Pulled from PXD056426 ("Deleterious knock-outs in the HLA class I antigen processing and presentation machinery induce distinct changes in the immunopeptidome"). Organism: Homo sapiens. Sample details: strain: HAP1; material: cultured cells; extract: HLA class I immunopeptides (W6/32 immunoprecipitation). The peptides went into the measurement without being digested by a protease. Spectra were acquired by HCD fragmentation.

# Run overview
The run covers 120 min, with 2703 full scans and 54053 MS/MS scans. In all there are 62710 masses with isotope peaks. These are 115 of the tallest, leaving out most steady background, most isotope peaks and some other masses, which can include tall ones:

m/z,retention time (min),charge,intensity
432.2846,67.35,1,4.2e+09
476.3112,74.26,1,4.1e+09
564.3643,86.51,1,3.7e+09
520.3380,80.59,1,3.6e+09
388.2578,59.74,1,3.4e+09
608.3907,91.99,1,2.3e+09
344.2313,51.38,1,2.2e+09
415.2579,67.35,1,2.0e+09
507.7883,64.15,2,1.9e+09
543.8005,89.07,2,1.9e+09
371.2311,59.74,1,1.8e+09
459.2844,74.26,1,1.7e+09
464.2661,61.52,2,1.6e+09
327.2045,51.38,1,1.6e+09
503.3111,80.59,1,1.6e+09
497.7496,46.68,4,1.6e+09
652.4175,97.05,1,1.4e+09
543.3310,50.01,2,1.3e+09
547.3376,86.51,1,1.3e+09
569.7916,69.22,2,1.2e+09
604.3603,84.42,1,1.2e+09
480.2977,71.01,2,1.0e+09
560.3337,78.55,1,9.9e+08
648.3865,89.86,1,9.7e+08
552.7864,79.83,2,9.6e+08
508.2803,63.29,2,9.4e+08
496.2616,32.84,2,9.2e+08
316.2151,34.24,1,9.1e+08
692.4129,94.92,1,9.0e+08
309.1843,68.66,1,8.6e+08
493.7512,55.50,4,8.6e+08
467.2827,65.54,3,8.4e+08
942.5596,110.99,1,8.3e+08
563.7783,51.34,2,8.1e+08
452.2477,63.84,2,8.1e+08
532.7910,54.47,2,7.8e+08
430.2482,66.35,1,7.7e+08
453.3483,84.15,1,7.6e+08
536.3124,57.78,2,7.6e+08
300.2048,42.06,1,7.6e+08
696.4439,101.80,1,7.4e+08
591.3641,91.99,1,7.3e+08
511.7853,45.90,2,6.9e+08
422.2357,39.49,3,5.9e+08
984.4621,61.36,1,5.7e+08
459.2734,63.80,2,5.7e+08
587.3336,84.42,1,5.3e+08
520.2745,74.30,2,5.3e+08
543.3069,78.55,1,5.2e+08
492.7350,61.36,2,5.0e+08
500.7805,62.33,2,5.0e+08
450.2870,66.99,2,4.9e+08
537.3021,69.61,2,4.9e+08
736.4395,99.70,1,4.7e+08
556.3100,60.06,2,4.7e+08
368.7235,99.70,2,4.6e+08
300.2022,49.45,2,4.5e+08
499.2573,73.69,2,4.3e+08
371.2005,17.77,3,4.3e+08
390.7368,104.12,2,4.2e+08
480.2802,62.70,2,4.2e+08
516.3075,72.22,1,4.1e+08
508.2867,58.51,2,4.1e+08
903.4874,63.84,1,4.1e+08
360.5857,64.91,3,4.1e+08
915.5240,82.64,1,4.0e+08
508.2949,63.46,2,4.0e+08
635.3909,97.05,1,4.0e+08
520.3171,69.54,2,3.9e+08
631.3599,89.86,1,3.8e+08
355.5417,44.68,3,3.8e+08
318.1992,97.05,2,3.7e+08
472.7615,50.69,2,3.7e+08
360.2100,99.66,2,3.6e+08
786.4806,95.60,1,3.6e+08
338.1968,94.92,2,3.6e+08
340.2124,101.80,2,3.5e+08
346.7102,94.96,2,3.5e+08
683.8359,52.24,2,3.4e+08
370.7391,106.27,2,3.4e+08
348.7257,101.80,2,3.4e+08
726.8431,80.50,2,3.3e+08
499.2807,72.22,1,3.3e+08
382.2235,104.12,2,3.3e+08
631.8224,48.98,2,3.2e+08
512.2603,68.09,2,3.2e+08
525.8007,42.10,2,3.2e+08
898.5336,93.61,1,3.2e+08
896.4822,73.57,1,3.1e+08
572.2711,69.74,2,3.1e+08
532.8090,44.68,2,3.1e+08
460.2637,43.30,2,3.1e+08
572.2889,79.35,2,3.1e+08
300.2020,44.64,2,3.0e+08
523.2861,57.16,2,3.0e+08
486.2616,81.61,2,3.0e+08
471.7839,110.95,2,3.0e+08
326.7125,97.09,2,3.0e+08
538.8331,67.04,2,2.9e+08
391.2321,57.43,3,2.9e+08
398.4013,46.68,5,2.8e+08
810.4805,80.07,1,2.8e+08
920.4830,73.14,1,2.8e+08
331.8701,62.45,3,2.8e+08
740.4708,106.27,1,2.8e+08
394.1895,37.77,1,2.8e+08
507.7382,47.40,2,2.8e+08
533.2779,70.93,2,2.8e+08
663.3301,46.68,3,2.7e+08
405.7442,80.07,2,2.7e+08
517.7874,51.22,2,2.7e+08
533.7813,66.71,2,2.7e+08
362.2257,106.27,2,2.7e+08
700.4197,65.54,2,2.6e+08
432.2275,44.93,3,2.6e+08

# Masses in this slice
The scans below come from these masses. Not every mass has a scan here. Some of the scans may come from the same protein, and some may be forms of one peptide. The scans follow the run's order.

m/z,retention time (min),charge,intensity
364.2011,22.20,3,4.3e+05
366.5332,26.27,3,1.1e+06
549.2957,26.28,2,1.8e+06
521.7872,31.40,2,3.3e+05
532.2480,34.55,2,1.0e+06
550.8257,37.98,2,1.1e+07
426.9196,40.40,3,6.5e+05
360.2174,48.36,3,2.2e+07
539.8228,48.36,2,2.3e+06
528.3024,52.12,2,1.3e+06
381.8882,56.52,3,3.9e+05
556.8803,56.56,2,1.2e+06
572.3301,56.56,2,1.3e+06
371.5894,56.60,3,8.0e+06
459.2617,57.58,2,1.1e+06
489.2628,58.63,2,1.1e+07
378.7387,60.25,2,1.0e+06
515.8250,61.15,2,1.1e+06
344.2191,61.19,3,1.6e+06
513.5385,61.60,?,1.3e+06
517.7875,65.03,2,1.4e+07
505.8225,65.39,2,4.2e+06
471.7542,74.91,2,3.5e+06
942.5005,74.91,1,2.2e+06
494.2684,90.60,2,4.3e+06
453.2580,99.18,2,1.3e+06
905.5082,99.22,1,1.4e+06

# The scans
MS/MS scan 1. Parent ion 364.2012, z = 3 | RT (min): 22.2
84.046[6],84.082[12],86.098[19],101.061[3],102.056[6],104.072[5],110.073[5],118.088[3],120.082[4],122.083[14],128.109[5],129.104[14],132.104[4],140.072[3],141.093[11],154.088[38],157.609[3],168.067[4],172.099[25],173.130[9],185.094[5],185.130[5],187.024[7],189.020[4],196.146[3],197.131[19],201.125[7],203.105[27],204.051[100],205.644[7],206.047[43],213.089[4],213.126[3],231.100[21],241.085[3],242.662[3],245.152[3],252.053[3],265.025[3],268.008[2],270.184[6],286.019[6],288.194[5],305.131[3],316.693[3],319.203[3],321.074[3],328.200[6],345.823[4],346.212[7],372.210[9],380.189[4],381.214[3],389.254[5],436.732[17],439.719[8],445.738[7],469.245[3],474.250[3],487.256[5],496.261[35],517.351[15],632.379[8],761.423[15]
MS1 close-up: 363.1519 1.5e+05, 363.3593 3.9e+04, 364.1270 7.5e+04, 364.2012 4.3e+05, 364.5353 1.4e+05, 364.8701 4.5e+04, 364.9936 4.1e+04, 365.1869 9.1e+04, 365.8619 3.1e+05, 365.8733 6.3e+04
Peak labels: [(496.261, "y(8)(2+)"), (86.098, "imm. L/I"), (436.732, "y(7)-H2O(2+)"), (761.423, "y(6)"), (517.351, "y(4)"), (84.082, "imm. K-NH3"), (372.210, "y(6)-H2O(2+)"), (173.130, "a(2)"), (632.379, "y(5)"), (201.125, "b(2)"), (445.738, "y(7)(2+)"), (102.056, "imm. E"), (84.046, "imm. E-H2O"), (389.254, "y(3)"), (487.256, "y(8)-H2O(2+)"), (132.104, "y(1)"), (381.214, "y(6)(2+)"), (316.693, "y(5)(2+)")]
Matches:
1. VTEEDKRTL (99%)
Source protein: Eukaryotic initiation factor 4A-I (EIF4A1, P60842)

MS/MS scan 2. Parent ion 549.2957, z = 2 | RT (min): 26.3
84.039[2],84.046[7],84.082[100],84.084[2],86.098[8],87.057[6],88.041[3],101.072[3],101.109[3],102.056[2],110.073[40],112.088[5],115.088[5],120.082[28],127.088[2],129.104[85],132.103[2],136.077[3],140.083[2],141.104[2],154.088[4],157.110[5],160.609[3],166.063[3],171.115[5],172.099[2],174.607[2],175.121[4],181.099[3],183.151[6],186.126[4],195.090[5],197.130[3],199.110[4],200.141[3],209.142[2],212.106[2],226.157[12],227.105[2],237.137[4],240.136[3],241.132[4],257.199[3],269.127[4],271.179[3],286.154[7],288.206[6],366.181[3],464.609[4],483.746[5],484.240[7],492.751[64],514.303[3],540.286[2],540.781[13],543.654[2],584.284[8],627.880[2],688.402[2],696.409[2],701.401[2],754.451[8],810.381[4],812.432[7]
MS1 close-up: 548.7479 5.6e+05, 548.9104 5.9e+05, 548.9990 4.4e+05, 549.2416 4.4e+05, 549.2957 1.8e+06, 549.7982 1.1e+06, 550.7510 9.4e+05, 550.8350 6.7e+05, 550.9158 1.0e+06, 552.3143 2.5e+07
Peak labels: [(540.781, "prec-NH3(2+)"), (584.284, "b(5)"), (86.098, "imm. L/I"), (286.154, "b(2)"), (812.432, "y(7)"), (84.046, "imm. E-H2O"), (87.057, "imm. N"), (288.206, "y(2)"), (112.088, "imm. R-NH3"), (483.746, "b(8)(2+)"), (810.381, "b(7)"), (269.127, "b(2)-NH3"), (366.181, "b(3)-NH3"), (514.303, "y(4)"), (271.179, "y(2)-NH3"), (540.286, "prec-H2O(2+)"), (102.056, "imm. E"), (132.103, "y(1)")]
Matches:
1. REPSNPERL (90%)
Source protein: Eukaryotic translation initiation factor 4B (EIF4B, P23588)

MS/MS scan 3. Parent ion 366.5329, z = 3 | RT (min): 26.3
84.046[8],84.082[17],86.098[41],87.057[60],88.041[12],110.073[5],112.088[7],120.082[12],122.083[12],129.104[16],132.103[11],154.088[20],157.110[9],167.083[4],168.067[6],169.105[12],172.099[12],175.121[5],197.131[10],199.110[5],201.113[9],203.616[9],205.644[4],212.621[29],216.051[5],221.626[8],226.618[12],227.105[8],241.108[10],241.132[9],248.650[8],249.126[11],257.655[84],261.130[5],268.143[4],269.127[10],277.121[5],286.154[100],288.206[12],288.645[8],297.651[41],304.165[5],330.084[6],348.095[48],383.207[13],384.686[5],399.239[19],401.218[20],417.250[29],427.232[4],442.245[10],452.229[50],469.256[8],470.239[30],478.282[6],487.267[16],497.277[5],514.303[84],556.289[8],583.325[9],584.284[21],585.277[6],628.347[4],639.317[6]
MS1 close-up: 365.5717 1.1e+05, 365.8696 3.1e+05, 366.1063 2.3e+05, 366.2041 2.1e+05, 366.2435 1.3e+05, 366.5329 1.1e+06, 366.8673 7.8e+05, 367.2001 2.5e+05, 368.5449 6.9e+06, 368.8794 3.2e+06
The same neutral mass as scan 2, at another charge and at about the same time. Shared peaks include that scan's b(2), b(5), y(1), y(2) and y(4).
Peak labels: [(286.154, "b(2)"), (514.303, "y(4)"), (257.655, "y(4)(2+)"), (87.057, "imm. N"), (452.229, "b(4)-H2O"), (86.098, "imm. L/I"), (470.239, "b(4)"), (417.250, "y(3)"), (584.284, "b(5)"), (399.239, "y(3)-H2O"), (383.207, "b(3)"), (288.206, "y(2)"), (226.618, "b(4)-H2O(2+)"), (132.103, "y(1)"), (269.127, "b(2)-NH3"), (442.245, "a(4)"), (84.046, "imm. E-H2O"), (556.289, "a(5)"), (248.650, "y(4)-H2O(2+)"), (227.105, "internal EP"), (112.088, "imm. R-NH3"), (585.277, "b(5) M+1"), (497.277, "y(4)-NH3"), (199.110, "internal EP-CO"), (628.347, "y(5)"), (268.143, "b(2)-H2O")]
Matches:
1. REPSNPERL (99%)
Source protein: Eukaryotic translation initiation factor 4B (EIF4B, P23588)

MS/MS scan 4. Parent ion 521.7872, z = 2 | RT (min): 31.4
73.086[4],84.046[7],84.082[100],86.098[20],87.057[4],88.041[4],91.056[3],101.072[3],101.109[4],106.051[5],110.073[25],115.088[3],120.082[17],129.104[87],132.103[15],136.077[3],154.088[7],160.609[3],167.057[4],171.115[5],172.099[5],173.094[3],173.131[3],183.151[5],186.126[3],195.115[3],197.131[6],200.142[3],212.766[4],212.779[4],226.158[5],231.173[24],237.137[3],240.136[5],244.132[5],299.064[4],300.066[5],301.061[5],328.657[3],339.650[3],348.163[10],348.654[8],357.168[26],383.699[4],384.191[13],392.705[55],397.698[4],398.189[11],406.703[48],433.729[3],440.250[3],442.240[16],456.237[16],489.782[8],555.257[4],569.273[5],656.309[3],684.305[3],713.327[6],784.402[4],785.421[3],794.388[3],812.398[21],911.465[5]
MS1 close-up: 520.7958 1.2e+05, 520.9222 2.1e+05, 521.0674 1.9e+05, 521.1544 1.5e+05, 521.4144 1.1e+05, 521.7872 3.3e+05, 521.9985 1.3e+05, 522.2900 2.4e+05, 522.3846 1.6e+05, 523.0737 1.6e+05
Peak labels: [(84.082, "imm. K-NH3"), (406.703, "b(8)(2+)"), (357.168, "b(7)(2+)"), (110.073, "imm. H"), (231.173, "y(2)"), (812.398, "b(8)"), (86.098, "imm. L/I"), (456.237, "b(9)(2+)"), (132.103, "y(1)"), (398.189, "b(8)-NH3(2+)"), (348.163, "b(7)-H2O(2+)"), (348.654, "b(7)-NH3(2+)"), (84.046, "imm. E-H2O"), (713.327, "b(7)"), (911.465, "b(9)"), (569.273, "b(5)"), (240.136, "b(2)-H2O"), (244.132, "internal SGV"), (784.402, "a(8)"), (101.109, "a(1)"), (397.698, "b(8)-H2O(2+)"), (794.388, "b(8)-H2O"), (656.309, "b(6)"), (785.421, "y(8)"), (328.657, "b(6)(2+)")]
Matches:
1. KESSHSGVVL (99%)
Source protein: Eukaryotic translation initiation factor 4E transporter (EIF4ENIF1, Q9NRA8)

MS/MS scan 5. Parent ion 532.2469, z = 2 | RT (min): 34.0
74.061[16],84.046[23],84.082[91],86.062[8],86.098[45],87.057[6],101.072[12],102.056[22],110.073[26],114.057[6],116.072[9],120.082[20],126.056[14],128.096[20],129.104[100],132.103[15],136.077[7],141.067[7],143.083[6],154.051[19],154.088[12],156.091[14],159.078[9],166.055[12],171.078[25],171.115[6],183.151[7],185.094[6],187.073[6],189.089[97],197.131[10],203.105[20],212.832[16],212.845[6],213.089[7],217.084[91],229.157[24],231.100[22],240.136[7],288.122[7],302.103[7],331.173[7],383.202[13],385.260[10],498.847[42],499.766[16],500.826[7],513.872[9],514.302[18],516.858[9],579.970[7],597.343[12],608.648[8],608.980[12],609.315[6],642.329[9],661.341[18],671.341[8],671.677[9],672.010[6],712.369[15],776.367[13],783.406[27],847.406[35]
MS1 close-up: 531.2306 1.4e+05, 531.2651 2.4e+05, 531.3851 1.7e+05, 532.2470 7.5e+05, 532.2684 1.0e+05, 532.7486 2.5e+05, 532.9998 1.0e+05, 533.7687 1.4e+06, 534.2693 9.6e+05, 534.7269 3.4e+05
Peak labels: [(189.089, "a(2)"), (217.084, "b(2)"), (86.098, "imm. L/I"), (847.406, "y(7)"), (783.406, "y(7)-CH4SO"), (229.157, "y(2)"), (84.046, "imm. E-H2O"), (102.056, "imm. E"), (514.302, "y(4)"), (661.341, "y(5)"), (712.369, "y(6)-CH4SO"), (132.103, "y(1)"), (383.202, "internal ERP"), (776.367, "y(6)"), (597.343, "y(5)-CH4SO"), (385.260, "y(3)"), (331.173, "y(5)(2+)"), (288.122, "b(3)")]
Matches:
1. SEADM[+15.9949]ERPL (99%)
Source protein: UBX domain-containing protein 1 (UBXN1, Q04323)

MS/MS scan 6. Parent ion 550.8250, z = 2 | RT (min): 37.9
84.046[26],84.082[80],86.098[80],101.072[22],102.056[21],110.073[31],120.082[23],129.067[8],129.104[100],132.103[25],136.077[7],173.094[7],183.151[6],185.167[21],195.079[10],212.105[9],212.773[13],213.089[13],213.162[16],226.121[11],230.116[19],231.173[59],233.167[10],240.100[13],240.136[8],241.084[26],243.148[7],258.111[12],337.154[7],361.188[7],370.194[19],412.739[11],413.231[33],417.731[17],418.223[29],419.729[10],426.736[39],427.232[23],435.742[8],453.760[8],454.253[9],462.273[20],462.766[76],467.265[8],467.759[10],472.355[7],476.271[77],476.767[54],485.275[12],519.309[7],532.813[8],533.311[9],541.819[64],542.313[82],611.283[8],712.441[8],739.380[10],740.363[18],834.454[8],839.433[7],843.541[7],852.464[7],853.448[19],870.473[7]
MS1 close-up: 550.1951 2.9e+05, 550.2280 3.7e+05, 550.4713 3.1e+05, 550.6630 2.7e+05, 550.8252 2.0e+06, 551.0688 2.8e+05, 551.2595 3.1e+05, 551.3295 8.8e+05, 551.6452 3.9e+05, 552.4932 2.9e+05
Peak labels: [(542.313, "prec-NH3(2+)"), (84.082, "imm. K-NH3"), (86.098, "imm. L/I"), (476.271, "b(8)-H2O(2+)"), (541.819, "prec-H2O(2+)"), (231.173, "y(2)"), (476.767, "b(8)-NH3(2+)"), (426.736, "b(7)-H2O(2+)"), (84.046, "imm. E-H2O"), (241.084, "b(2)-NH3"), (132.103, "y(1)"), (427.232, "b(7)-NH3(2+)"), (101.072, "a(1)"), (102.056, "imm. E"), (230.116, "a(2)"), (853.448, "b(7)-NH3"), (370.194, "b(6)-H2O(2+)"), (740.363, "b(6)-NH3"), (213.162, "y(2)-H2O"), (240.100, "b(2)-H2O"), (258.111, "b(2)"), (485.275, "b(8)(2+)"), (739.380, "b(6)-H2O"), (435.742, "b(7)(2+)"), (611.283, "b(5)-H2O"), (243.148, "internal NK"), (870.473, "b(7)"), (843.541, "y(7)"), (472.355, "y(4)"), (852.464, "b(7)-H2O")]
Matches:
1. QEENKKIVL (99%)
Source protein: Threonylcarbamoyladenosine tRNA methylthiotransferase (CDKAL1, Q5VV42)

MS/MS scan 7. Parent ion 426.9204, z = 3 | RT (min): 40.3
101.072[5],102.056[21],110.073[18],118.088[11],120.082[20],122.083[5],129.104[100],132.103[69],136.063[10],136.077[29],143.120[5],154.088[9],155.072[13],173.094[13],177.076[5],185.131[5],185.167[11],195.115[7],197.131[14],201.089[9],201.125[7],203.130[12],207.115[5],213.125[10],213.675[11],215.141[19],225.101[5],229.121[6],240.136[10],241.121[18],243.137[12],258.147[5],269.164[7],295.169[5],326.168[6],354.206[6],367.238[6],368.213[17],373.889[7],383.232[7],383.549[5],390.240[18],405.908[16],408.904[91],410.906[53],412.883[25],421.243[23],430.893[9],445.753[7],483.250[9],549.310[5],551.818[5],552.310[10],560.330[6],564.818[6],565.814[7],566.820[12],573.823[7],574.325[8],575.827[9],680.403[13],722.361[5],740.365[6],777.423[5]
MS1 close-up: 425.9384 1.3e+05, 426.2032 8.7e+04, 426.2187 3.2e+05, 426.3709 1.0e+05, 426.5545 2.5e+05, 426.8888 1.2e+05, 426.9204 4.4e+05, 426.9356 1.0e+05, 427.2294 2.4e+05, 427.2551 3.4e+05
Peak labels: [(132.103, "y(1)"), (136.077, "imm. Y"), (421.243, "prec-NH3(3+)"), (102.056, "imm. E"), (390.240, "y(6)(2+)"), (241.121, "b(2)-NH3"), (680.403, "y(5)"), (566.820, "y(9)-H2O(2+)"), (552.310, "y(4)"), (240.136, "b(2)-H2O"), (483.250, "b(4)-NH3"), (575.827, "y(9)(2+)"), (574.325, "b(9)(2+)"), (445.753, "y(7)-H2O(2+)"), (565.814, "b(9)-NH3(2+)"), (354.206, "b(3)-NH3"), (549.310, "internal KKEY"), (258.147, "b(2)"), (295.169, "y(2)")]
Matches:
1. KEIEVKKEYL (99%)
Source protein: THO complex subunit 5 (THOC5, Q13769)

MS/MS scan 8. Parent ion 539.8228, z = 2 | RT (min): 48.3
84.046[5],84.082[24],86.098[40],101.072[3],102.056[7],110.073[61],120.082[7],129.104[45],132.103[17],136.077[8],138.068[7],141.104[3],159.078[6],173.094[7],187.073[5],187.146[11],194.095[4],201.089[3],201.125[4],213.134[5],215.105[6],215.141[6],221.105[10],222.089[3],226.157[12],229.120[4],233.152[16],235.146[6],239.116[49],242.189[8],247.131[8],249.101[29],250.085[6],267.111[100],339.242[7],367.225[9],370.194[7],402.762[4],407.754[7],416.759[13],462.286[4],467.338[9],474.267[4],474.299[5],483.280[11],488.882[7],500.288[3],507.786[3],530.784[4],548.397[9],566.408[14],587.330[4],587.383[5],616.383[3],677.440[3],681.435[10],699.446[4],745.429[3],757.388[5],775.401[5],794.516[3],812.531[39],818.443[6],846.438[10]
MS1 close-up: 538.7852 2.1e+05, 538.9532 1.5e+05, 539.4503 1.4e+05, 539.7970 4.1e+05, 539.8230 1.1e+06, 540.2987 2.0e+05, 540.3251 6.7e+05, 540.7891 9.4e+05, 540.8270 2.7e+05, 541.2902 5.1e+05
Peak labels: [(267.111, "b(2)"), (110.073, "imm. H"), (239.116, "a(2)"), (86.098, "imm. L/I"), (812.531, "y(7)"), (249.101, "b(2)-H2O"), (84.082, "imm. K-NH3"), (132.103, "y(1)"), (566.408, "internal PKLKV"), (416.759, "b(7)(2+)"), (226.157, "internal PK"), (681.435, "internal PKLKVD"), (467.338, "internal PKLK"), (367.225, "b(6)(2+)"), (247.131, "y(2)"), (242.189, "internal KL"), (407.754, "b(7)-H2O(2+)"), (339.242, "internal PKL"), (102.056, "imm. E"), (215.105, "internal VD"), (84.046, "imm. E-H2O"), (587.383, "y(5)"), (474.299, "y(4)"), (462.286, "y(8)-H2O(2+)"), (229.120, "y(2)-H2O"), (587.330, "b(5)-H2O"), (794.516, "y(7)-H2O")]
Matches:
1. HEPKLKVDL (99%)
Source protein: Kinesin-like protein KIF2C (KIF2C, Q99661)

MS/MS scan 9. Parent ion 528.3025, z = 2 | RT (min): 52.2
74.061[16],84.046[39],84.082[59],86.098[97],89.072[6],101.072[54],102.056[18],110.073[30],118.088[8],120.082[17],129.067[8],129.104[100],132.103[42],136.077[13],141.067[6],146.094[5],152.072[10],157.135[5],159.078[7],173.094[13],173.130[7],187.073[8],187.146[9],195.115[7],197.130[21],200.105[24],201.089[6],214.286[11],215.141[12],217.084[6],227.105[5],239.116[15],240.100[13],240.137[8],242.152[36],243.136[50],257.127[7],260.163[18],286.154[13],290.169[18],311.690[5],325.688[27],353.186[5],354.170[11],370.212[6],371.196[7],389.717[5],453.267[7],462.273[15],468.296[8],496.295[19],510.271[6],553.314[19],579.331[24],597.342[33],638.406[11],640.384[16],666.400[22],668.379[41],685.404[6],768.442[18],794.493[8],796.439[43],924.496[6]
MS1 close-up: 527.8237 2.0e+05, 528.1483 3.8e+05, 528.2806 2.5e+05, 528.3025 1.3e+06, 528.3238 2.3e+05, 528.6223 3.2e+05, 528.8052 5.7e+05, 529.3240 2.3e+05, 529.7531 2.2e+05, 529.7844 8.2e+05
Peak labels: [(86.098, "imm. L/I"), (101.072, "imm. Q"), (243.136, "y(2)-NH3"), (796.439, "b(7)"), (132.103, "y(1)"), (668.379, "b(6)"), (84.046, "imm. E-H2O"), (242.152, "y(2)-H2O"), (597.342, "b(5)"), (325.688, "b(6)-H2O(2+)"), (579.331, "b(5)-H2O"), (496.295, "b(4)"), (102.056, "imm. E"), (260.163, "y(2)"), (290.169, "b(5)-H2O(2+)"), (768.442, "a(7)"), (640.384, "a(6)"), (74.061, "imm. T"), (286.154, "b(2)"), (468.296, "a(4)"), (240.137, "b(4)-NH3(2+)"), (371.196, "y(3)-NH3"), (924.496, "b(8)"), (370.212, "y(3)-H2O"), (389.717, "b(7)-H2O(2+)")]
Matches:
1. REPLTAQQL (99%)
Source protein: Coiled-coil and C2 domain-containing protein 1A (CC2D1A, Q6P1N0)

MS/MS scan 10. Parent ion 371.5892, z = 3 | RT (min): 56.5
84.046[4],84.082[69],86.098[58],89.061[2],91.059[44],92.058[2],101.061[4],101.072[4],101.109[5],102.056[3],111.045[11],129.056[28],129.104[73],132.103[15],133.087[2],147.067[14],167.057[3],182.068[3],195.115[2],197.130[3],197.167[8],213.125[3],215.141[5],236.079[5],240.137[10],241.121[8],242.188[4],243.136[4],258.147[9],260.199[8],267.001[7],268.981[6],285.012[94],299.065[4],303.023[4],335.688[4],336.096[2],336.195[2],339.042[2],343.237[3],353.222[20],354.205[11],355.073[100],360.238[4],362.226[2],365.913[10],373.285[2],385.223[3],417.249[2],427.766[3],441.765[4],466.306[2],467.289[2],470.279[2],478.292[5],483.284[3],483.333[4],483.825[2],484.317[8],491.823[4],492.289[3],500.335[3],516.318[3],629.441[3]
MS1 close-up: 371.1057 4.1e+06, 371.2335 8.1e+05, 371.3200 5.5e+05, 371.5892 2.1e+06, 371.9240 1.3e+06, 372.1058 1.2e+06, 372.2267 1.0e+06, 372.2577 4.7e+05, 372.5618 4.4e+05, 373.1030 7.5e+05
Peak labels: [(84.082, "imm. K-NH3"), (86.098, "imm. L/I"), (353.222, "b(3)-H2O"), (132.103, "y(1)"), (354.205, "b(3)-NH3"), (240.137, "b(2)-H2O"), (365.913, "prec-NH3(3+)"), (258.147, "b(2)"), (241.121, "b(2)-NH3"), (484.317, "b(4)"), (260.199, "y(2)"), (101.109, "a(1)"), (242.188, "y(2)-H2O"), (101.072, "imm. Q"), (483.333, "y(4)-H2O"), (84.046, "imm. E-H2O"), (343.237, "a(3)"), (629.441, "y(5)"), (102.056, "imm. E"), (373.285, "y(3)"), (467.289, "b(4)-NH3"), (466.306, "b(4)-H2O"), (362.226, "b(6)-NH3(2+)"), (483.825, "y(8)-H2O(2+)")]
Matches:
1. KELLKQIKL (99%)
Source protein: Eukaryotic translation initiation factor 4 gamma 2 (EIF4G2, P78344)

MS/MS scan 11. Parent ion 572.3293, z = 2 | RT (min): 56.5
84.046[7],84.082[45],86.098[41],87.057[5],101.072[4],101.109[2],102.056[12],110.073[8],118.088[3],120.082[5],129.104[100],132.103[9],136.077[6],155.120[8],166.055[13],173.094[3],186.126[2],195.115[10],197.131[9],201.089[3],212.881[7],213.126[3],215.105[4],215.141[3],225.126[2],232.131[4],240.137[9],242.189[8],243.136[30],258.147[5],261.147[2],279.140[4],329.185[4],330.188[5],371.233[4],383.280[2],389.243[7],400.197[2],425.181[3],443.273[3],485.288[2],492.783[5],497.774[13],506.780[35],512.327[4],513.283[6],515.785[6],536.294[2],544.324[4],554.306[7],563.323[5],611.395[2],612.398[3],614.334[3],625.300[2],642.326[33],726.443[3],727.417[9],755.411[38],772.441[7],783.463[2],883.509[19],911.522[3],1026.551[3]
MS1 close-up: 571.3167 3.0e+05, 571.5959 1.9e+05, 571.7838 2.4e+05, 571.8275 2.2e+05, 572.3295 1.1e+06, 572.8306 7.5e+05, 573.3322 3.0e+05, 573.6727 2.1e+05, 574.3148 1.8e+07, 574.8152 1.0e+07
Peak labels: [(84.082, "imm. K-NH3"), (86.098, "imm. L/I"), (755.411, "b(6)"), (506.780, "b(8)(2+)"), (642.326, "b(5)"), (243.136, "y(2)-H2O"), (883.509, "b(7)"), (497.774, "b(8)-H2O(2+)"), (102.056, "imm. E"), (132.103, "y(1)"), (727.417, "a(6)"), (240.137, "internal KE-H2O"), (242.189, "internal LK"), (389.243, "y(3)"), (84.046, "imm. E-H2O"), (513.283, "b(4)"), (563.323, "prec-H2O(2+)"), (87.057, "imm. N"), (258.147, "internal KE"), (371.233, "y(3)-H2O"), (614.334, "a(5)"), (726.443, "y(6)-H2O"), (261.147, "y(2)"), (101.109, "imm. K"), (485.288, "a(4)"), (625.300, "b(5)-NH3"), (400.197, "b(3)")]
Matches:
1. RENLELKEL (99%)
Source protein: Coiled-coil domain-containing protein 85C (CCDC85C, A6NKD9)

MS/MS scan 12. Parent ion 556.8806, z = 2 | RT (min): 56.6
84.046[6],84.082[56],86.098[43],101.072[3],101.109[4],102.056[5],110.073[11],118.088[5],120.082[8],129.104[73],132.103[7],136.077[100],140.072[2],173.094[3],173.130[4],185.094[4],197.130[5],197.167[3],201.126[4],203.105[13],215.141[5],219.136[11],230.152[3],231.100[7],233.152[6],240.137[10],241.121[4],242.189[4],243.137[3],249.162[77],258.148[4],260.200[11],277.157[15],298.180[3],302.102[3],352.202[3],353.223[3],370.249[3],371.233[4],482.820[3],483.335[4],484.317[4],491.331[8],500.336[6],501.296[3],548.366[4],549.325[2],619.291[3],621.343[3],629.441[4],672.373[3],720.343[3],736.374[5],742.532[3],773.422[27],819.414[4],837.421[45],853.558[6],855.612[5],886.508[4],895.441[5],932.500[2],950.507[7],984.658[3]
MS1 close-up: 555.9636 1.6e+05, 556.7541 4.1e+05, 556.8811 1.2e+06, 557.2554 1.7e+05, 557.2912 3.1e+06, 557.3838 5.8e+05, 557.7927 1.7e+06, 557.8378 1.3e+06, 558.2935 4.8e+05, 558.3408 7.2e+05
Same neutral mass as scan 10, in a different charge state and at about the same time. Recurring here: scan 10's b(2), b(4), y(1), y(2) and y(5).
Peak labels: [(84.082, "imm. K-NH3"), (86.098, "imm. L/I"), (260.200, "y(2)"), (240.137, "b(2)-H2O"), (491.331, "b(8)(2+)"), (132.103, "y(1)"), (84.046, "imm. E-H2O"), (853.558, "b(7)"), (855.612, "y(7)"), (102.056, "imm. E"), (101.109, "a(1)"), (242.189, "y(2)-H2O"), (371.233, "b(3)"), (629.441, "y(5)"), (548.366, "prec-NH3(2+)"), (484.317, "b(4)"), (483.335, "y(4)-H2O"), (241.121, "b(2)-NH3"), (258.148, "b(2)"), (230.152, "a(2)"), (482.820, "b(8)-NH3(2+)"), (984.658, "y(8)"), (101.072, "imm. Q"), (353.223, "b(3)-H2O"), (742.532, "y(6)")]
Matches:
1. KELLKQIKL (99%)
Source protein: Eukaryotic translation initiation factor 4 gamma 2 (EIF4G2, P78344)
Probable second peptide in the scan: YLTDRVM[+15.9949]TV (2+), giving y(1) 118.088, y(2) 219.136, b(2) 277.157, y(5) 621.343, y(6) 736.374, y(7) 837.421, b(7) 895.441, y(8) 950.507

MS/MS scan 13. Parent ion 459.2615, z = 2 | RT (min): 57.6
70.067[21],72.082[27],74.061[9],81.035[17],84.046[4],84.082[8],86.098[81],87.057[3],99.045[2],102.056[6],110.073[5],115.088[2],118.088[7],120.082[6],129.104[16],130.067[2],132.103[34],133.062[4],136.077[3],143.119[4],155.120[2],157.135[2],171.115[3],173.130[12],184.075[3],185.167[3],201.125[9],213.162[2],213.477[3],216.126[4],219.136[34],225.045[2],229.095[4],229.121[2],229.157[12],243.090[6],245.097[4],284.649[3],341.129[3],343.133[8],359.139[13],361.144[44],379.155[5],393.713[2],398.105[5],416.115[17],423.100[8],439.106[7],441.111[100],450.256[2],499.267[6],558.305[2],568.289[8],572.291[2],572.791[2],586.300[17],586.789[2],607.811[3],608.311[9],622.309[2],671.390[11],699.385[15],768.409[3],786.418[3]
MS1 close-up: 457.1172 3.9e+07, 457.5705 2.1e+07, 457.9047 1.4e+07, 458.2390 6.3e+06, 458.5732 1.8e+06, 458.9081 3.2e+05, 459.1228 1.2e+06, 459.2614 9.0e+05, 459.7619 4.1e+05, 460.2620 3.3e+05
Peak labels: [(86.098, "imm. L/I"), (132.103, "y(1)"), (219.136, "y(2)"), (586.300, "b(5)"), (699.385, "b(6)"), (671.390, "y(6)-H2O"), (201.125, "a(2)"), (568.289, "b(5)-H2O"), (499.267, "b(4)"), (786.418, "b(7)"), (87.057, "imm. N"), (768.409, "b(7)-H2O"), (284.649, "b(5)-H2O(2+)"), (393.713, "b(7)(2+)"), (450.256, "prec-H2O(2+)"), (558.305, "a(5)"), (229.121, "b(2)")]
Matches:
1. DLRNSLSL (85%)

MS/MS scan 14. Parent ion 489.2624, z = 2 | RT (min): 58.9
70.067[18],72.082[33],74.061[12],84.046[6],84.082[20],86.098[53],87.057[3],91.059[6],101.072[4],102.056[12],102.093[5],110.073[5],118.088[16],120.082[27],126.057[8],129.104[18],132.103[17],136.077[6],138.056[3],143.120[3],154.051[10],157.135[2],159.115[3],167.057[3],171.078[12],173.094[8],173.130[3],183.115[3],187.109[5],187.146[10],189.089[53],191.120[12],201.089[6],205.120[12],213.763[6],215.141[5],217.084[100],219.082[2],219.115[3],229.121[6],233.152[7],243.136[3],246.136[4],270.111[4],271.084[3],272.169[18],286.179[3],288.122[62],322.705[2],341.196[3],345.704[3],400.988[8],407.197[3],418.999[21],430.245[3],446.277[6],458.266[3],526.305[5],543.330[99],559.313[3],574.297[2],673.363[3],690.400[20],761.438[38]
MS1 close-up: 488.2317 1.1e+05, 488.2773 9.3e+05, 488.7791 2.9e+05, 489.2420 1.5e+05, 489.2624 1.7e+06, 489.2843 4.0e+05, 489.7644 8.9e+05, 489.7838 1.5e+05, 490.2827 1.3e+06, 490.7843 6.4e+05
Peak labels: [(217.084, "b(2)"), (543.330, "y(5)"), (288.122, "b(3)"), (189.089, "a(2)"), (86.098, "imm. L/I"), (761.438, "y(7)"), (120.082, "imm. F"), (690.400, "y(6)"), (272.169, "y(5)(2+)"), (70.067, "imm. P"), (132.103, "y(1)"), (191.120, "internal AF-CO"), (102.056, "imm. E"), (173.094, "internal EA-CO"), (84.046, "imm. E-H2O"), (446.277, "y(4)"), (201.089, "internal EA"), (526.305, "y(5)-NH3"), (270.111, "b(3)-H2O"), (341.196, "internal PSR"), (219.115, "internal AF"), (345.704, "y(6)(2+)")]
Matches:
1. SEAFPSRAL (99%)
Source protein: KiSS-1 receptor (KISS1R, Q969F8)

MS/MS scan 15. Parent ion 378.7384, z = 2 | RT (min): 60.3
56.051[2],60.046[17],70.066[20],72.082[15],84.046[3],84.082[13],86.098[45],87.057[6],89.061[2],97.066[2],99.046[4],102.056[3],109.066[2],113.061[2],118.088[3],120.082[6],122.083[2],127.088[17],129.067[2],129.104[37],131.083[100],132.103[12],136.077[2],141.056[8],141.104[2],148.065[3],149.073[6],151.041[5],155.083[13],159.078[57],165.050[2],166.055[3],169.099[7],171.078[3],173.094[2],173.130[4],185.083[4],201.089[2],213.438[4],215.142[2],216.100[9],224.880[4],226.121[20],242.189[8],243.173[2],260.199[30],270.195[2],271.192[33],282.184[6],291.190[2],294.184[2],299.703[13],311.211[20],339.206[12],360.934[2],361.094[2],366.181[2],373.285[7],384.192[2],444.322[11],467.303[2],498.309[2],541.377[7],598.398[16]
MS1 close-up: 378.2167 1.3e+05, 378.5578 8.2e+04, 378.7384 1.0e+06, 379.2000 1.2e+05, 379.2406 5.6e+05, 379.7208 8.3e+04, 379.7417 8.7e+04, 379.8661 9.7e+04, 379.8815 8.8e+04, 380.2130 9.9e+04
Peak labels: [(131.083, "a(2)"), (159.078, "b(2)"), (86.098, "imm. L/I"), (271.192, "y(5)(2+)"), (260.199, "y(2)"), (70.066, "imm. P"), (226.121, "internal AGP"), (60.046, "a(1)"), (127.088, "internal GP-CO"), (598.398, "y(6)"), (155.083, "internal GP"), (299.703, "y(6)(2+)"), (84.082, "imm. K-NH3"), (339.206, "internal GPAI"), (132.103, "y(1)"), (444.322, "y(4)"), (216.100, "b(3)"), (242.189, "y(2)-H2O"), (373.285, "y(3)"), (169.099, "internal PA"), (541.377, "y(5)"), (282.184, "internal PAI"), (129.067, "internal AG"), (243.173, "y(2)-NH3"), (366.181, "b(5)-H2O"), (384.192, "b(5)"), (141.104, "internal PA-CO"), (291.190, "y(6)-NH3(2+)")]
Matches:
1. SAGPAIKL (99%)
Source protein: Protein phosphatase 1 regulatory subunit 29 (ELFN2, Q5R3F8)

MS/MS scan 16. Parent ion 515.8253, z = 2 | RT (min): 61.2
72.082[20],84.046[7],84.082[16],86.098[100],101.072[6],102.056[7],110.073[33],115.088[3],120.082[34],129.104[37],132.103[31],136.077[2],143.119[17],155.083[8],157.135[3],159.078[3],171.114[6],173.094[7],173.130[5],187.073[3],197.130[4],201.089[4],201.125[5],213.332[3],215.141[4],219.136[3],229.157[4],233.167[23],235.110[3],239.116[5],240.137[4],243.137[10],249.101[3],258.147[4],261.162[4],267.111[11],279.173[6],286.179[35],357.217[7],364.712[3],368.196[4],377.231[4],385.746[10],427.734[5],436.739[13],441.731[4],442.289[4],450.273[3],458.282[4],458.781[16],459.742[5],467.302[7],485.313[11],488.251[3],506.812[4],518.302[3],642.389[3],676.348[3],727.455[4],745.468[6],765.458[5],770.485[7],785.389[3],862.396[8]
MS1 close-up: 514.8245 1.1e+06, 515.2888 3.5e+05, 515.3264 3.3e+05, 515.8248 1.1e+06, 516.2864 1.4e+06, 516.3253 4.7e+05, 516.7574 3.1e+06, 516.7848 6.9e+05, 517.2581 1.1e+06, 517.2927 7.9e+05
Peak labels: [(86.098, "imm. L/I"), (286.179, "y(3)"), (120.082, "imm. F"), (132.103, "y(1)"), (233.167, "a(2)"), (72.082, "imm. V"), (84.082, "imm. K-NH3"), (485.313, "internal KEKV"), (385.746, "y(7)(2+)"), (155.083, "internal PG"), (102.056, "imm. E"), (770.485, "y(7)"), (84.046, "imm. E-H2O"), (357.217, "internal EKV"), (171.114, "y(2)-H2O"), (745.468, "b(6)"), (727.455, "b(6)-H2O"), (240.137, "internal KE-H2O"), (261.162, "b(2)"), (442.289, "y(8)(2+)"), (197.130, "internal VP"), (258.147, "internal KE"), (377.231, "y(7)-NH3(2+)"), (450.273, "b(8)(2+)"), (518.302, "b(4)"), (642.389, "y(6)")]
Matches:
1. FLKEKVPGI (99%)
Source protein: Threonylcarbamoyladenosine tRNA methylthiotransferase (CDKAL1, Q5VV42)

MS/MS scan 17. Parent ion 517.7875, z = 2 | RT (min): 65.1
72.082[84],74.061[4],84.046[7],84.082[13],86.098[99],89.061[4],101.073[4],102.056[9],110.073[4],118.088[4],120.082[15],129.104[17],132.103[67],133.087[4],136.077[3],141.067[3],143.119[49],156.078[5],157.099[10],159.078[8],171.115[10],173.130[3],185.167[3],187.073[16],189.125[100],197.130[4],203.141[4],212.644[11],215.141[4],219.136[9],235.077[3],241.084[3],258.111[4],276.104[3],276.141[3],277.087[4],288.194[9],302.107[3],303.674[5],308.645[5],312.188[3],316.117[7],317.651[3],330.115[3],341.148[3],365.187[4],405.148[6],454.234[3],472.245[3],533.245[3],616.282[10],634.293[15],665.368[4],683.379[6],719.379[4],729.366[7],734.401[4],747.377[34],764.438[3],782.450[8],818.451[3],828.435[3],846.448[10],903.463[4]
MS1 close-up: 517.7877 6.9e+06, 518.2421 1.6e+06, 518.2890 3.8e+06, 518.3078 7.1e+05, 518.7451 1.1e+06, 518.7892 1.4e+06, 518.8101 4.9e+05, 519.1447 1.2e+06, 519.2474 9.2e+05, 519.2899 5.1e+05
Peak labels: [(189.125, "y(2)"), (86.098, "imm. L/I"), (72.082, "imm. V"), (132.103, "y(1)"), (747.377, "b(6)"), (129.104, "internal VG-CO"), (634.293, "b(5)"), (84.082, "imm. K-NH3"), (157.099, "internal VG"), (171.115, "y(2)-H2O"), (616.282, "b(5)-H2O"), (846.448, "b(7)"), (288.194, "y(3)"), (102.056, "imm. E"), (782.450, "b(7)-CH4SO"), (729.366, "b(6)-H2O"), (84.046, "imm. E-H2O"), (683.379, "b(6)-CH4SO"), (405.148, "internal M[+15.9949]QE"), (308.645, "b(5)-H2O(2+)"), (101.073, "imm. Q"), (719.379, "a(6)"), (197.130, "internal TL-H2O"), (258.111, "internal QE"), (903.463, "b(8)"), (74.061, "imm. T"), (215.141, "internal TL"), (365.187, "b(6)-H2O(2+)"), (533.245, "b(4)"), (276.141, "b(2)"), (276.104, "internal M[+15.9949]Q"), (828.435, "b(7)-H2O"), (317.651, "b(5)(2+)"), (818.451, "a(7)"), (472.245, "internal QETL")]
Matches:
1. KM[+15.9949]QETLVGL (99%)
Source protein: Mitotic spindle assembly checkpoint protein MAD1 (MAD1L1, Q9Y6D9)

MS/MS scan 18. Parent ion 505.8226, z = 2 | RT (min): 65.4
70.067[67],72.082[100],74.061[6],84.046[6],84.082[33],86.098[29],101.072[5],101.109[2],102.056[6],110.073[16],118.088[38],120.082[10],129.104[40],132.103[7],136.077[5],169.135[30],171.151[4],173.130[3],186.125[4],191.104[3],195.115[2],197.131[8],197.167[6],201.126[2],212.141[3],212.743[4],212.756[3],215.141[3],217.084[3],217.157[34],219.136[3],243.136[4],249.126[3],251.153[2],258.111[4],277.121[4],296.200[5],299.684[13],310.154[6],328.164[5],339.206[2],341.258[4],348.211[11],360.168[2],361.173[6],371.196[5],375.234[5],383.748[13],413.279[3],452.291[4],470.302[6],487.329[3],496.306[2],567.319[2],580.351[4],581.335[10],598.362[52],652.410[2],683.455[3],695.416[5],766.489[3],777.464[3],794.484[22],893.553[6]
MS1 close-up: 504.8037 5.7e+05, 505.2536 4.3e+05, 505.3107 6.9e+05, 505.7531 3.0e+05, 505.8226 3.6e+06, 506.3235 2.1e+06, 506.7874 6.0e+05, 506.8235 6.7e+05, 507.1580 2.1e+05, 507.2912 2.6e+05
Peak labels: [(72.082, "imm. V"), (70.067, "imm. P"), (598.362, "b(5)"), (118.088, "y(1)"), (217.157, "y(2)"), (84.082, "imm. K-NH3"), (169.135, "internal PV-CO"), (86.098, "imm. L/I"), (794.484, "b(7)"), (299.684, "b(5)(2+)"), (348.211, "b(6)(2+)"), (581.335, "b(5)-NH3"), (197.131, "internal PV"), (102.056, "imm. E"), (470.302, "b(4)"), (84.046, "imm. E-H2O"), (893.553, "b(8)"), (296.200, "internal PVV"), (371.196, "internal LEQ"), (101.072, "imm. Q"), (695.416, "b(6)"), (580.351, "b(5)-H2O"), (341.258, "b(3)"), (452.291, "b(4)-H2O"), (258.111, "internal EQ"), (243.136, "internal LE"), (413.279, "y(4)"), (766.489, "a(7)"), (777.464, "b(7)-NH3"), (215.141, "internal LE-CO"), (101.109, "a(1)"), (339.206, "b(6)-H2O(2+)")]
Matches:
1. KVLEQPVVV (99%)
Source protein: Large ribosomal subunit protein mL37 (MRPL37, Q9BZE1)

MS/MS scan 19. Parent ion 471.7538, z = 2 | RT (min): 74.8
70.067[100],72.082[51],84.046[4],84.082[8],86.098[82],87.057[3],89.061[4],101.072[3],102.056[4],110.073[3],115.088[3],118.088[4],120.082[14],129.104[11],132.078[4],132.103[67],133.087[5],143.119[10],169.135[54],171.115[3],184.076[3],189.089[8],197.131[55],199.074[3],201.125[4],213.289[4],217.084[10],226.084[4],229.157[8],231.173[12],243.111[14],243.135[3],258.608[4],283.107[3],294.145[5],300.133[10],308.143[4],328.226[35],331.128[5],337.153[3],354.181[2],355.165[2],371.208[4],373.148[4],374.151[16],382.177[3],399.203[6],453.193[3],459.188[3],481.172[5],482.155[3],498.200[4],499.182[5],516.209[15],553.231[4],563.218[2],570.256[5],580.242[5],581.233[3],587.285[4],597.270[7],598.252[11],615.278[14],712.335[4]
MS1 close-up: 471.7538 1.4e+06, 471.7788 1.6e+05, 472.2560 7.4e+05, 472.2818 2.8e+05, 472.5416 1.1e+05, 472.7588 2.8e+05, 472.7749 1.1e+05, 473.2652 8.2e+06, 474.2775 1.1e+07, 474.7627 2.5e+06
Peak labels: [(70.067, "imm. P"), (86.098, "imm. L/I"), (132.103, "y(1)"), (197.131, "internal VP"), (169.135, "internal VP-CO"), (72.082, "imm. V"), (328.226, "y(3)"), (516.209, "b(5)"), (243.111, "internal NQ"), (615.278, "b(6)"), (231.173, "y(2)"), (598.252, "b(6)-NH3"), (300.133, "internal NQG"), (217.084, "b(2)"), (189.089, "a(2)"), (597.270, "b(6)-H2O"), (399.203, "internal NQGV"), (331.128, "b(3)"), (499.182, "b(5)-NH3"), (498.200, "b(5)-H2O"), (587.285, "a(6)"), (84.046, "imm. E-H2O"), (102.056, "imm. E"), (712.335, "b(7)"), (101.072, "imm. Q"), (87.057, "imm. N"), (199.074, "b(2)-H2O"), (459.188, "b(4)")]
Matches:
1. SENQGVPVL (99%)
Source protein: ADP-ribosylation factor-like protein 4A (ARL4A, P40617)

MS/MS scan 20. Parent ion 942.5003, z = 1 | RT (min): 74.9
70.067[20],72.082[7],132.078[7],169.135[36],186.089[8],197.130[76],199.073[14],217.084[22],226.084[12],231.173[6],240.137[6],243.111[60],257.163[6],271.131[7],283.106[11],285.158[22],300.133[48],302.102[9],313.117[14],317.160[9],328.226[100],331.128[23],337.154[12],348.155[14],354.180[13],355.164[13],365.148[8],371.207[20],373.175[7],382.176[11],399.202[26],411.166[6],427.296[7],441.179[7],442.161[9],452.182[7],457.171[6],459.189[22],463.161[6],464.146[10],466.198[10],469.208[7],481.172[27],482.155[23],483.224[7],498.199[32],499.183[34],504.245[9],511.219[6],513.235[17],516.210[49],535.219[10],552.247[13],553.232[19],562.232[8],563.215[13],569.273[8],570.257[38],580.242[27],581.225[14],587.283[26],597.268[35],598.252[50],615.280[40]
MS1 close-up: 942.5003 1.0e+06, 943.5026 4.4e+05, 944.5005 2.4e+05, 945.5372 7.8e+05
The same neutral mass as scan 19, in a different charge state and at about the same time. Recurring here: that scan's b(2), b(3), b(4), b(5), b(6), y(2) and y(3).
Peak labels: [(328.226, "y(3)"), (598.252, "b(6)-NH3"), (516.210, "b(5)"), (300.133, "internal NQG"), (615.280, "b(6)"), (597.268, "b(6)-H2O"), (499.183, "b(5)-NH3"), (498.199, "b(5)-H2O"), (399.202, "internal NQGV"), (587.283, "a(6)"), (331.128, "b(3)"), (217.084, "b(2)"), (459.189, "b(4)"), (285.158, "internal QGV"), (70.067, "imm. P"), (442.161, "b(4)-NH3"), (441.179, "b(4)-H2O"), (427.296, "y(4)"), (72.082, "imm. V"), (231.173, "y(2)")]
Matches:
1. SENQGVPVL (99%)
Source protein: ADP-ribosylation factor-like protein 4A (ARL4A, P40617)

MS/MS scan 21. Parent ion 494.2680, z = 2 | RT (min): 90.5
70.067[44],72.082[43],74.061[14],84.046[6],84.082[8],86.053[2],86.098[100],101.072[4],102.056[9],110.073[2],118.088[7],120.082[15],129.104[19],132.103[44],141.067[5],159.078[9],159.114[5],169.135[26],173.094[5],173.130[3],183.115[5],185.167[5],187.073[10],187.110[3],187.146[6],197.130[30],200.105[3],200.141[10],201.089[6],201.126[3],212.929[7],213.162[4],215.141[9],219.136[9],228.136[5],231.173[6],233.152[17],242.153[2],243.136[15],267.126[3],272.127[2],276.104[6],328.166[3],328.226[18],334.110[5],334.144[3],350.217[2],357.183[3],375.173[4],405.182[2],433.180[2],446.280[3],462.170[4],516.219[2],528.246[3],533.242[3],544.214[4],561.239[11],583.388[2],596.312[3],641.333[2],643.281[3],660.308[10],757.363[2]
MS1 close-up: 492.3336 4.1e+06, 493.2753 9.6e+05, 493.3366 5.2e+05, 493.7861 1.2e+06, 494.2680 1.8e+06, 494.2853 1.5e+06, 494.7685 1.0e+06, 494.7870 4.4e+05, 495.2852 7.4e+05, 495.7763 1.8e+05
Peak labels: [(86.098, "imm. L/I"), (132.103, "y(1)"), (70.067, "imm. P"), (72.082, "imm. V"), (197.130, "internal VP"), (169.135, "internal VP-CO"), (328.226, "y(3)"), (561.239, "b(5)"), (200.141, "internal QV-CO"), (660.308, "b(6)"), (187.073, "b(2)"), (159.078, "a(2)"), (102.056, "imm. E"), (276.104, "internal M[+15.9949]Q"), (84.046, "imm. E-H2O"), (231.173, "y(2)"), (334.110, "b(3)"), (228.136, "internal QV"), (101.072, "imm. Q"), (213.162, "y(2)-H2O"), (462.170, "b(4)"), (375.173, "internal M[+15.9949]QV"), (544.214, "b(5)-NH3"), (596.312, "b(6)-CH4SO"), (643.281, "b(6)-NH3"), (533.242, "a(5)"), (757.363, "b(7)")]
Matches:
1. GEM[+15.9949]QVVPVL (99%)
Source protein: Exosome RNA helicase MTR4 (MTREX, P42285)

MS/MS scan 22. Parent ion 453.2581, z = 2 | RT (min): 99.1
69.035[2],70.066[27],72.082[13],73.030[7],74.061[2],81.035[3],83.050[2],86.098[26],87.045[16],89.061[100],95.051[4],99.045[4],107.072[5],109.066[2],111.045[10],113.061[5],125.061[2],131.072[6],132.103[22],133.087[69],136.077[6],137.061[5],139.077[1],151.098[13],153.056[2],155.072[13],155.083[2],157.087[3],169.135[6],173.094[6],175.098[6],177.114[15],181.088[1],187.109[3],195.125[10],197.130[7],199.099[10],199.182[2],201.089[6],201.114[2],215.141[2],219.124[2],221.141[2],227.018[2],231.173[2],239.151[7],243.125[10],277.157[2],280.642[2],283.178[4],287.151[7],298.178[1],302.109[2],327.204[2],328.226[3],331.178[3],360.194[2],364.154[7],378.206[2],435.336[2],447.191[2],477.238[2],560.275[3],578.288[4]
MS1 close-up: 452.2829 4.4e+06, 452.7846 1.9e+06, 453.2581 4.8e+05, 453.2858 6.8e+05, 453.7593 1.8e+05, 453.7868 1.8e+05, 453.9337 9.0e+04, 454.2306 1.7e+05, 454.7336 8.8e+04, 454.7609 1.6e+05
Peak labels: [(70.066, "imm. P"), (86.098, "imm. L/I"), (132.103, "y(1)"), (72.082, "imm. V"), (364.154, "b(3)"), (173.094, "a(2)"), (136.077, "imm. Y"), (201.089, "b(2)"), (578.288, "b(5)"), (560.275, "b(5)-H2O"), (328.226, "y(3)"), (360.194, "internal YLT-H2O"), (378.206, "internal YLT"), (231.173, "y(2)"), (477.238, "b(4)"), (74.061, "imm. T"), (298.178, "internal TPV")]
Matches:
1. AEYLTPVL (90%)
Source protein: Ubiquitin-like-conjugating enzyme ATG3 (ATG3, Q9NT62)

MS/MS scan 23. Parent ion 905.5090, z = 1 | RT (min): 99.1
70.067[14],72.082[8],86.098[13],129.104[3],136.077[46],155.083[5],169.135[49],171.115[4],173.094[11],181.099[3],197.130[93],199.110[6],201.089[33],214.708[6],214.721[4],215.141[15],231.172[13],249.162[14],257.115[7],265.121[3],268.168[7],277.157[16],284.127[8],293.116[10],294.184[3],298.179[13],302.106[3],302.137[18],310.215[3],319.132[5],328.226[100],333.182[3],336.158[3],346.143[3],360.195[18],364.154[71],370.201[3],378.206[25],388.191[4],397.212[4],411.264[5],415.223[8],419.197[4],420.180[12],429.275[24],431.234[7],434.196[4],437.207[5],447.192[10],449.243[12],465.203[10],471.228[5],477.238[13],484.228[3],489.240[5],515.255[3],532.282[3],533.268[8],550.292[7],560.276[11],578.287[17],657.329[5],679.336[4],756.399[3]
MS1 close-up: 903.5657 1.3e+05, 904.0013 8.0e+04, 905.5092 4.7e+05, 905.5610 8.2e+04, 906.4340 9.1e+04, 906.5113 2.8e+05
The same neutral mass as scan 22, in a different charge state and at about the same time. Shared peaks include that scan's b(2), b(3), b(4), b(5), y(2) and y(3).
Peak labels: [(328.226, "y(3)"), (197.130, "internal PV"), (364.154, "b(3)"), (169.135, "internal PV-CO"), (136.077, "imm. Y"), (201.089, "b(2)"), (378.206, "internal YLT"), (429.275, "y(4)"), (360.195, "internal YLT-H2O"), (578.287, "b(5)"), (277.157, "internal YL"), (215.141, "internal LT"), (249.162, "internal YL-CO"), (70.067, "imm. P"), (477.238, "b(4)"), (298.179, "internal TPV"), (86.098, "imm. L/I"), (231.172, "y(2)"), (449.243, "a(4)"), (560.276, "b(5)-H2O"), (173.094, "a(2)"), (293.116, "internal EY"), (72.082, "imm. V"), (550.292, "a(5)"), (199.110, "internal TP"), (411.264, "y(4)-H2O"), (657.329, "b(6)-H2O"), (171.115, "internal TP-CO"), (756.399, "b(7)-H2O"), (181.099, "internal TP-H2O"), (336.158, "a(3)"), (265.121, "internal EY-CO"), (310.215, "y(3)-H2O")]
Matches:
1. AEYLTPVL (95%)
Source protein: Ubiquitin-like-conjugating enzyme ATG3 (ATG3, Q9NT62)

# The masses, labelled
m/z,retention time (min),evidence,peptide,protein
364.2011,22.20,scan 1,VTEEDKRTL,EIF4A1
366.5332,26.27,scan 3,REPSNPERL,EIF4B
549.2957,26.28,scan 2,REPSNPERL,EIF4B
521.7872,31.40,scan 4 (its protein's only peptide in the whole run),KESSHSGVVL,EIF4ENIF1 (rests on one peptide)
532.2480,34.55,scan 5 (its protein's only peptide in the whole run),SEADM[+15.9949]ERPL,UBXN1 (rests on one peptide)
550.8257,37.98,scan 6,QEENKKIVL,CDKAL1
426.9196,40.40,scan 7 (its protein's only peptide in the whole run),KEIEVKKEYL,THOC5 (rests on one peptide)
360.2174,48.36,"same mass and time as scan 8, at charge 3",HEPKLKVDL,KIF2C
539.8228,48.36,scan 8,HEPKLKVDL,KIF2C
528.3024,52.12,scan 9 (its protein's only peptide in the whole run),REPLTAQQL,CC2D1A (rests on one peptide)
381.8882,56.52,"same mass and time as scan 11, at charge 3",RENLELKEL,CCDC85C
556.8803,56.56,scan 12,KELLKQIKL,EIF4G2
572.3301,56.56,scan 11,RENLELKEL,CCDC85C
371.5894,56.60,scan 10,KELLKQIKL,EIF4G2
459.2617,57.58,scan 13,DLRNSLSL,-
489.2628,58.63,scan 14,SEAFPSRAL,KISS1R
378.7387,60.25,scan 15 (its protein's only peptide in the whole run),SAGPAIKL,ELFN2 (rests on one peptide)
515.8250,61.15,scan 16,FLKEKVPGI,CDKAL1
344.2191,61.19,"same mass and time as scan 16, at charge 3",FLKEKVPGI,CDKAL1
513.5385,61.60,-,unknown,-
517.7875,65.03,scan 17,KM[+15.9949]QETLVGL,MAD1L1
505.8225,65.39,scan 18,KVLEQPVVV,MRPL37
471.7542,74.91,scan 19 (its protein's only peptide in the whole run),SENQGVPVL,ARL4A (rests on one peptide)
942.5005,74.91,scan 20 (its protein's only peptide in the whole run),SENQGVPVL,ARL4A (rests on one peptide)
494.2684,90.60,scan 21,GEM[+15.9949]QVVPVL,MTREX
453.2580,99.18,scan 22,AEYLTPVL,ATG3
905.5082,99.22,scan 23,AEYLTPVL,ATG3

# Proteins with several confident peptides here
- Scans 6 and 16: 2 peptides of Threonylcarbamoyladenosine tRNA methylthiotransferase (CDKAL1, Q5VV42). These scans cover residues 127-135 and 348-356 of its 579 residues.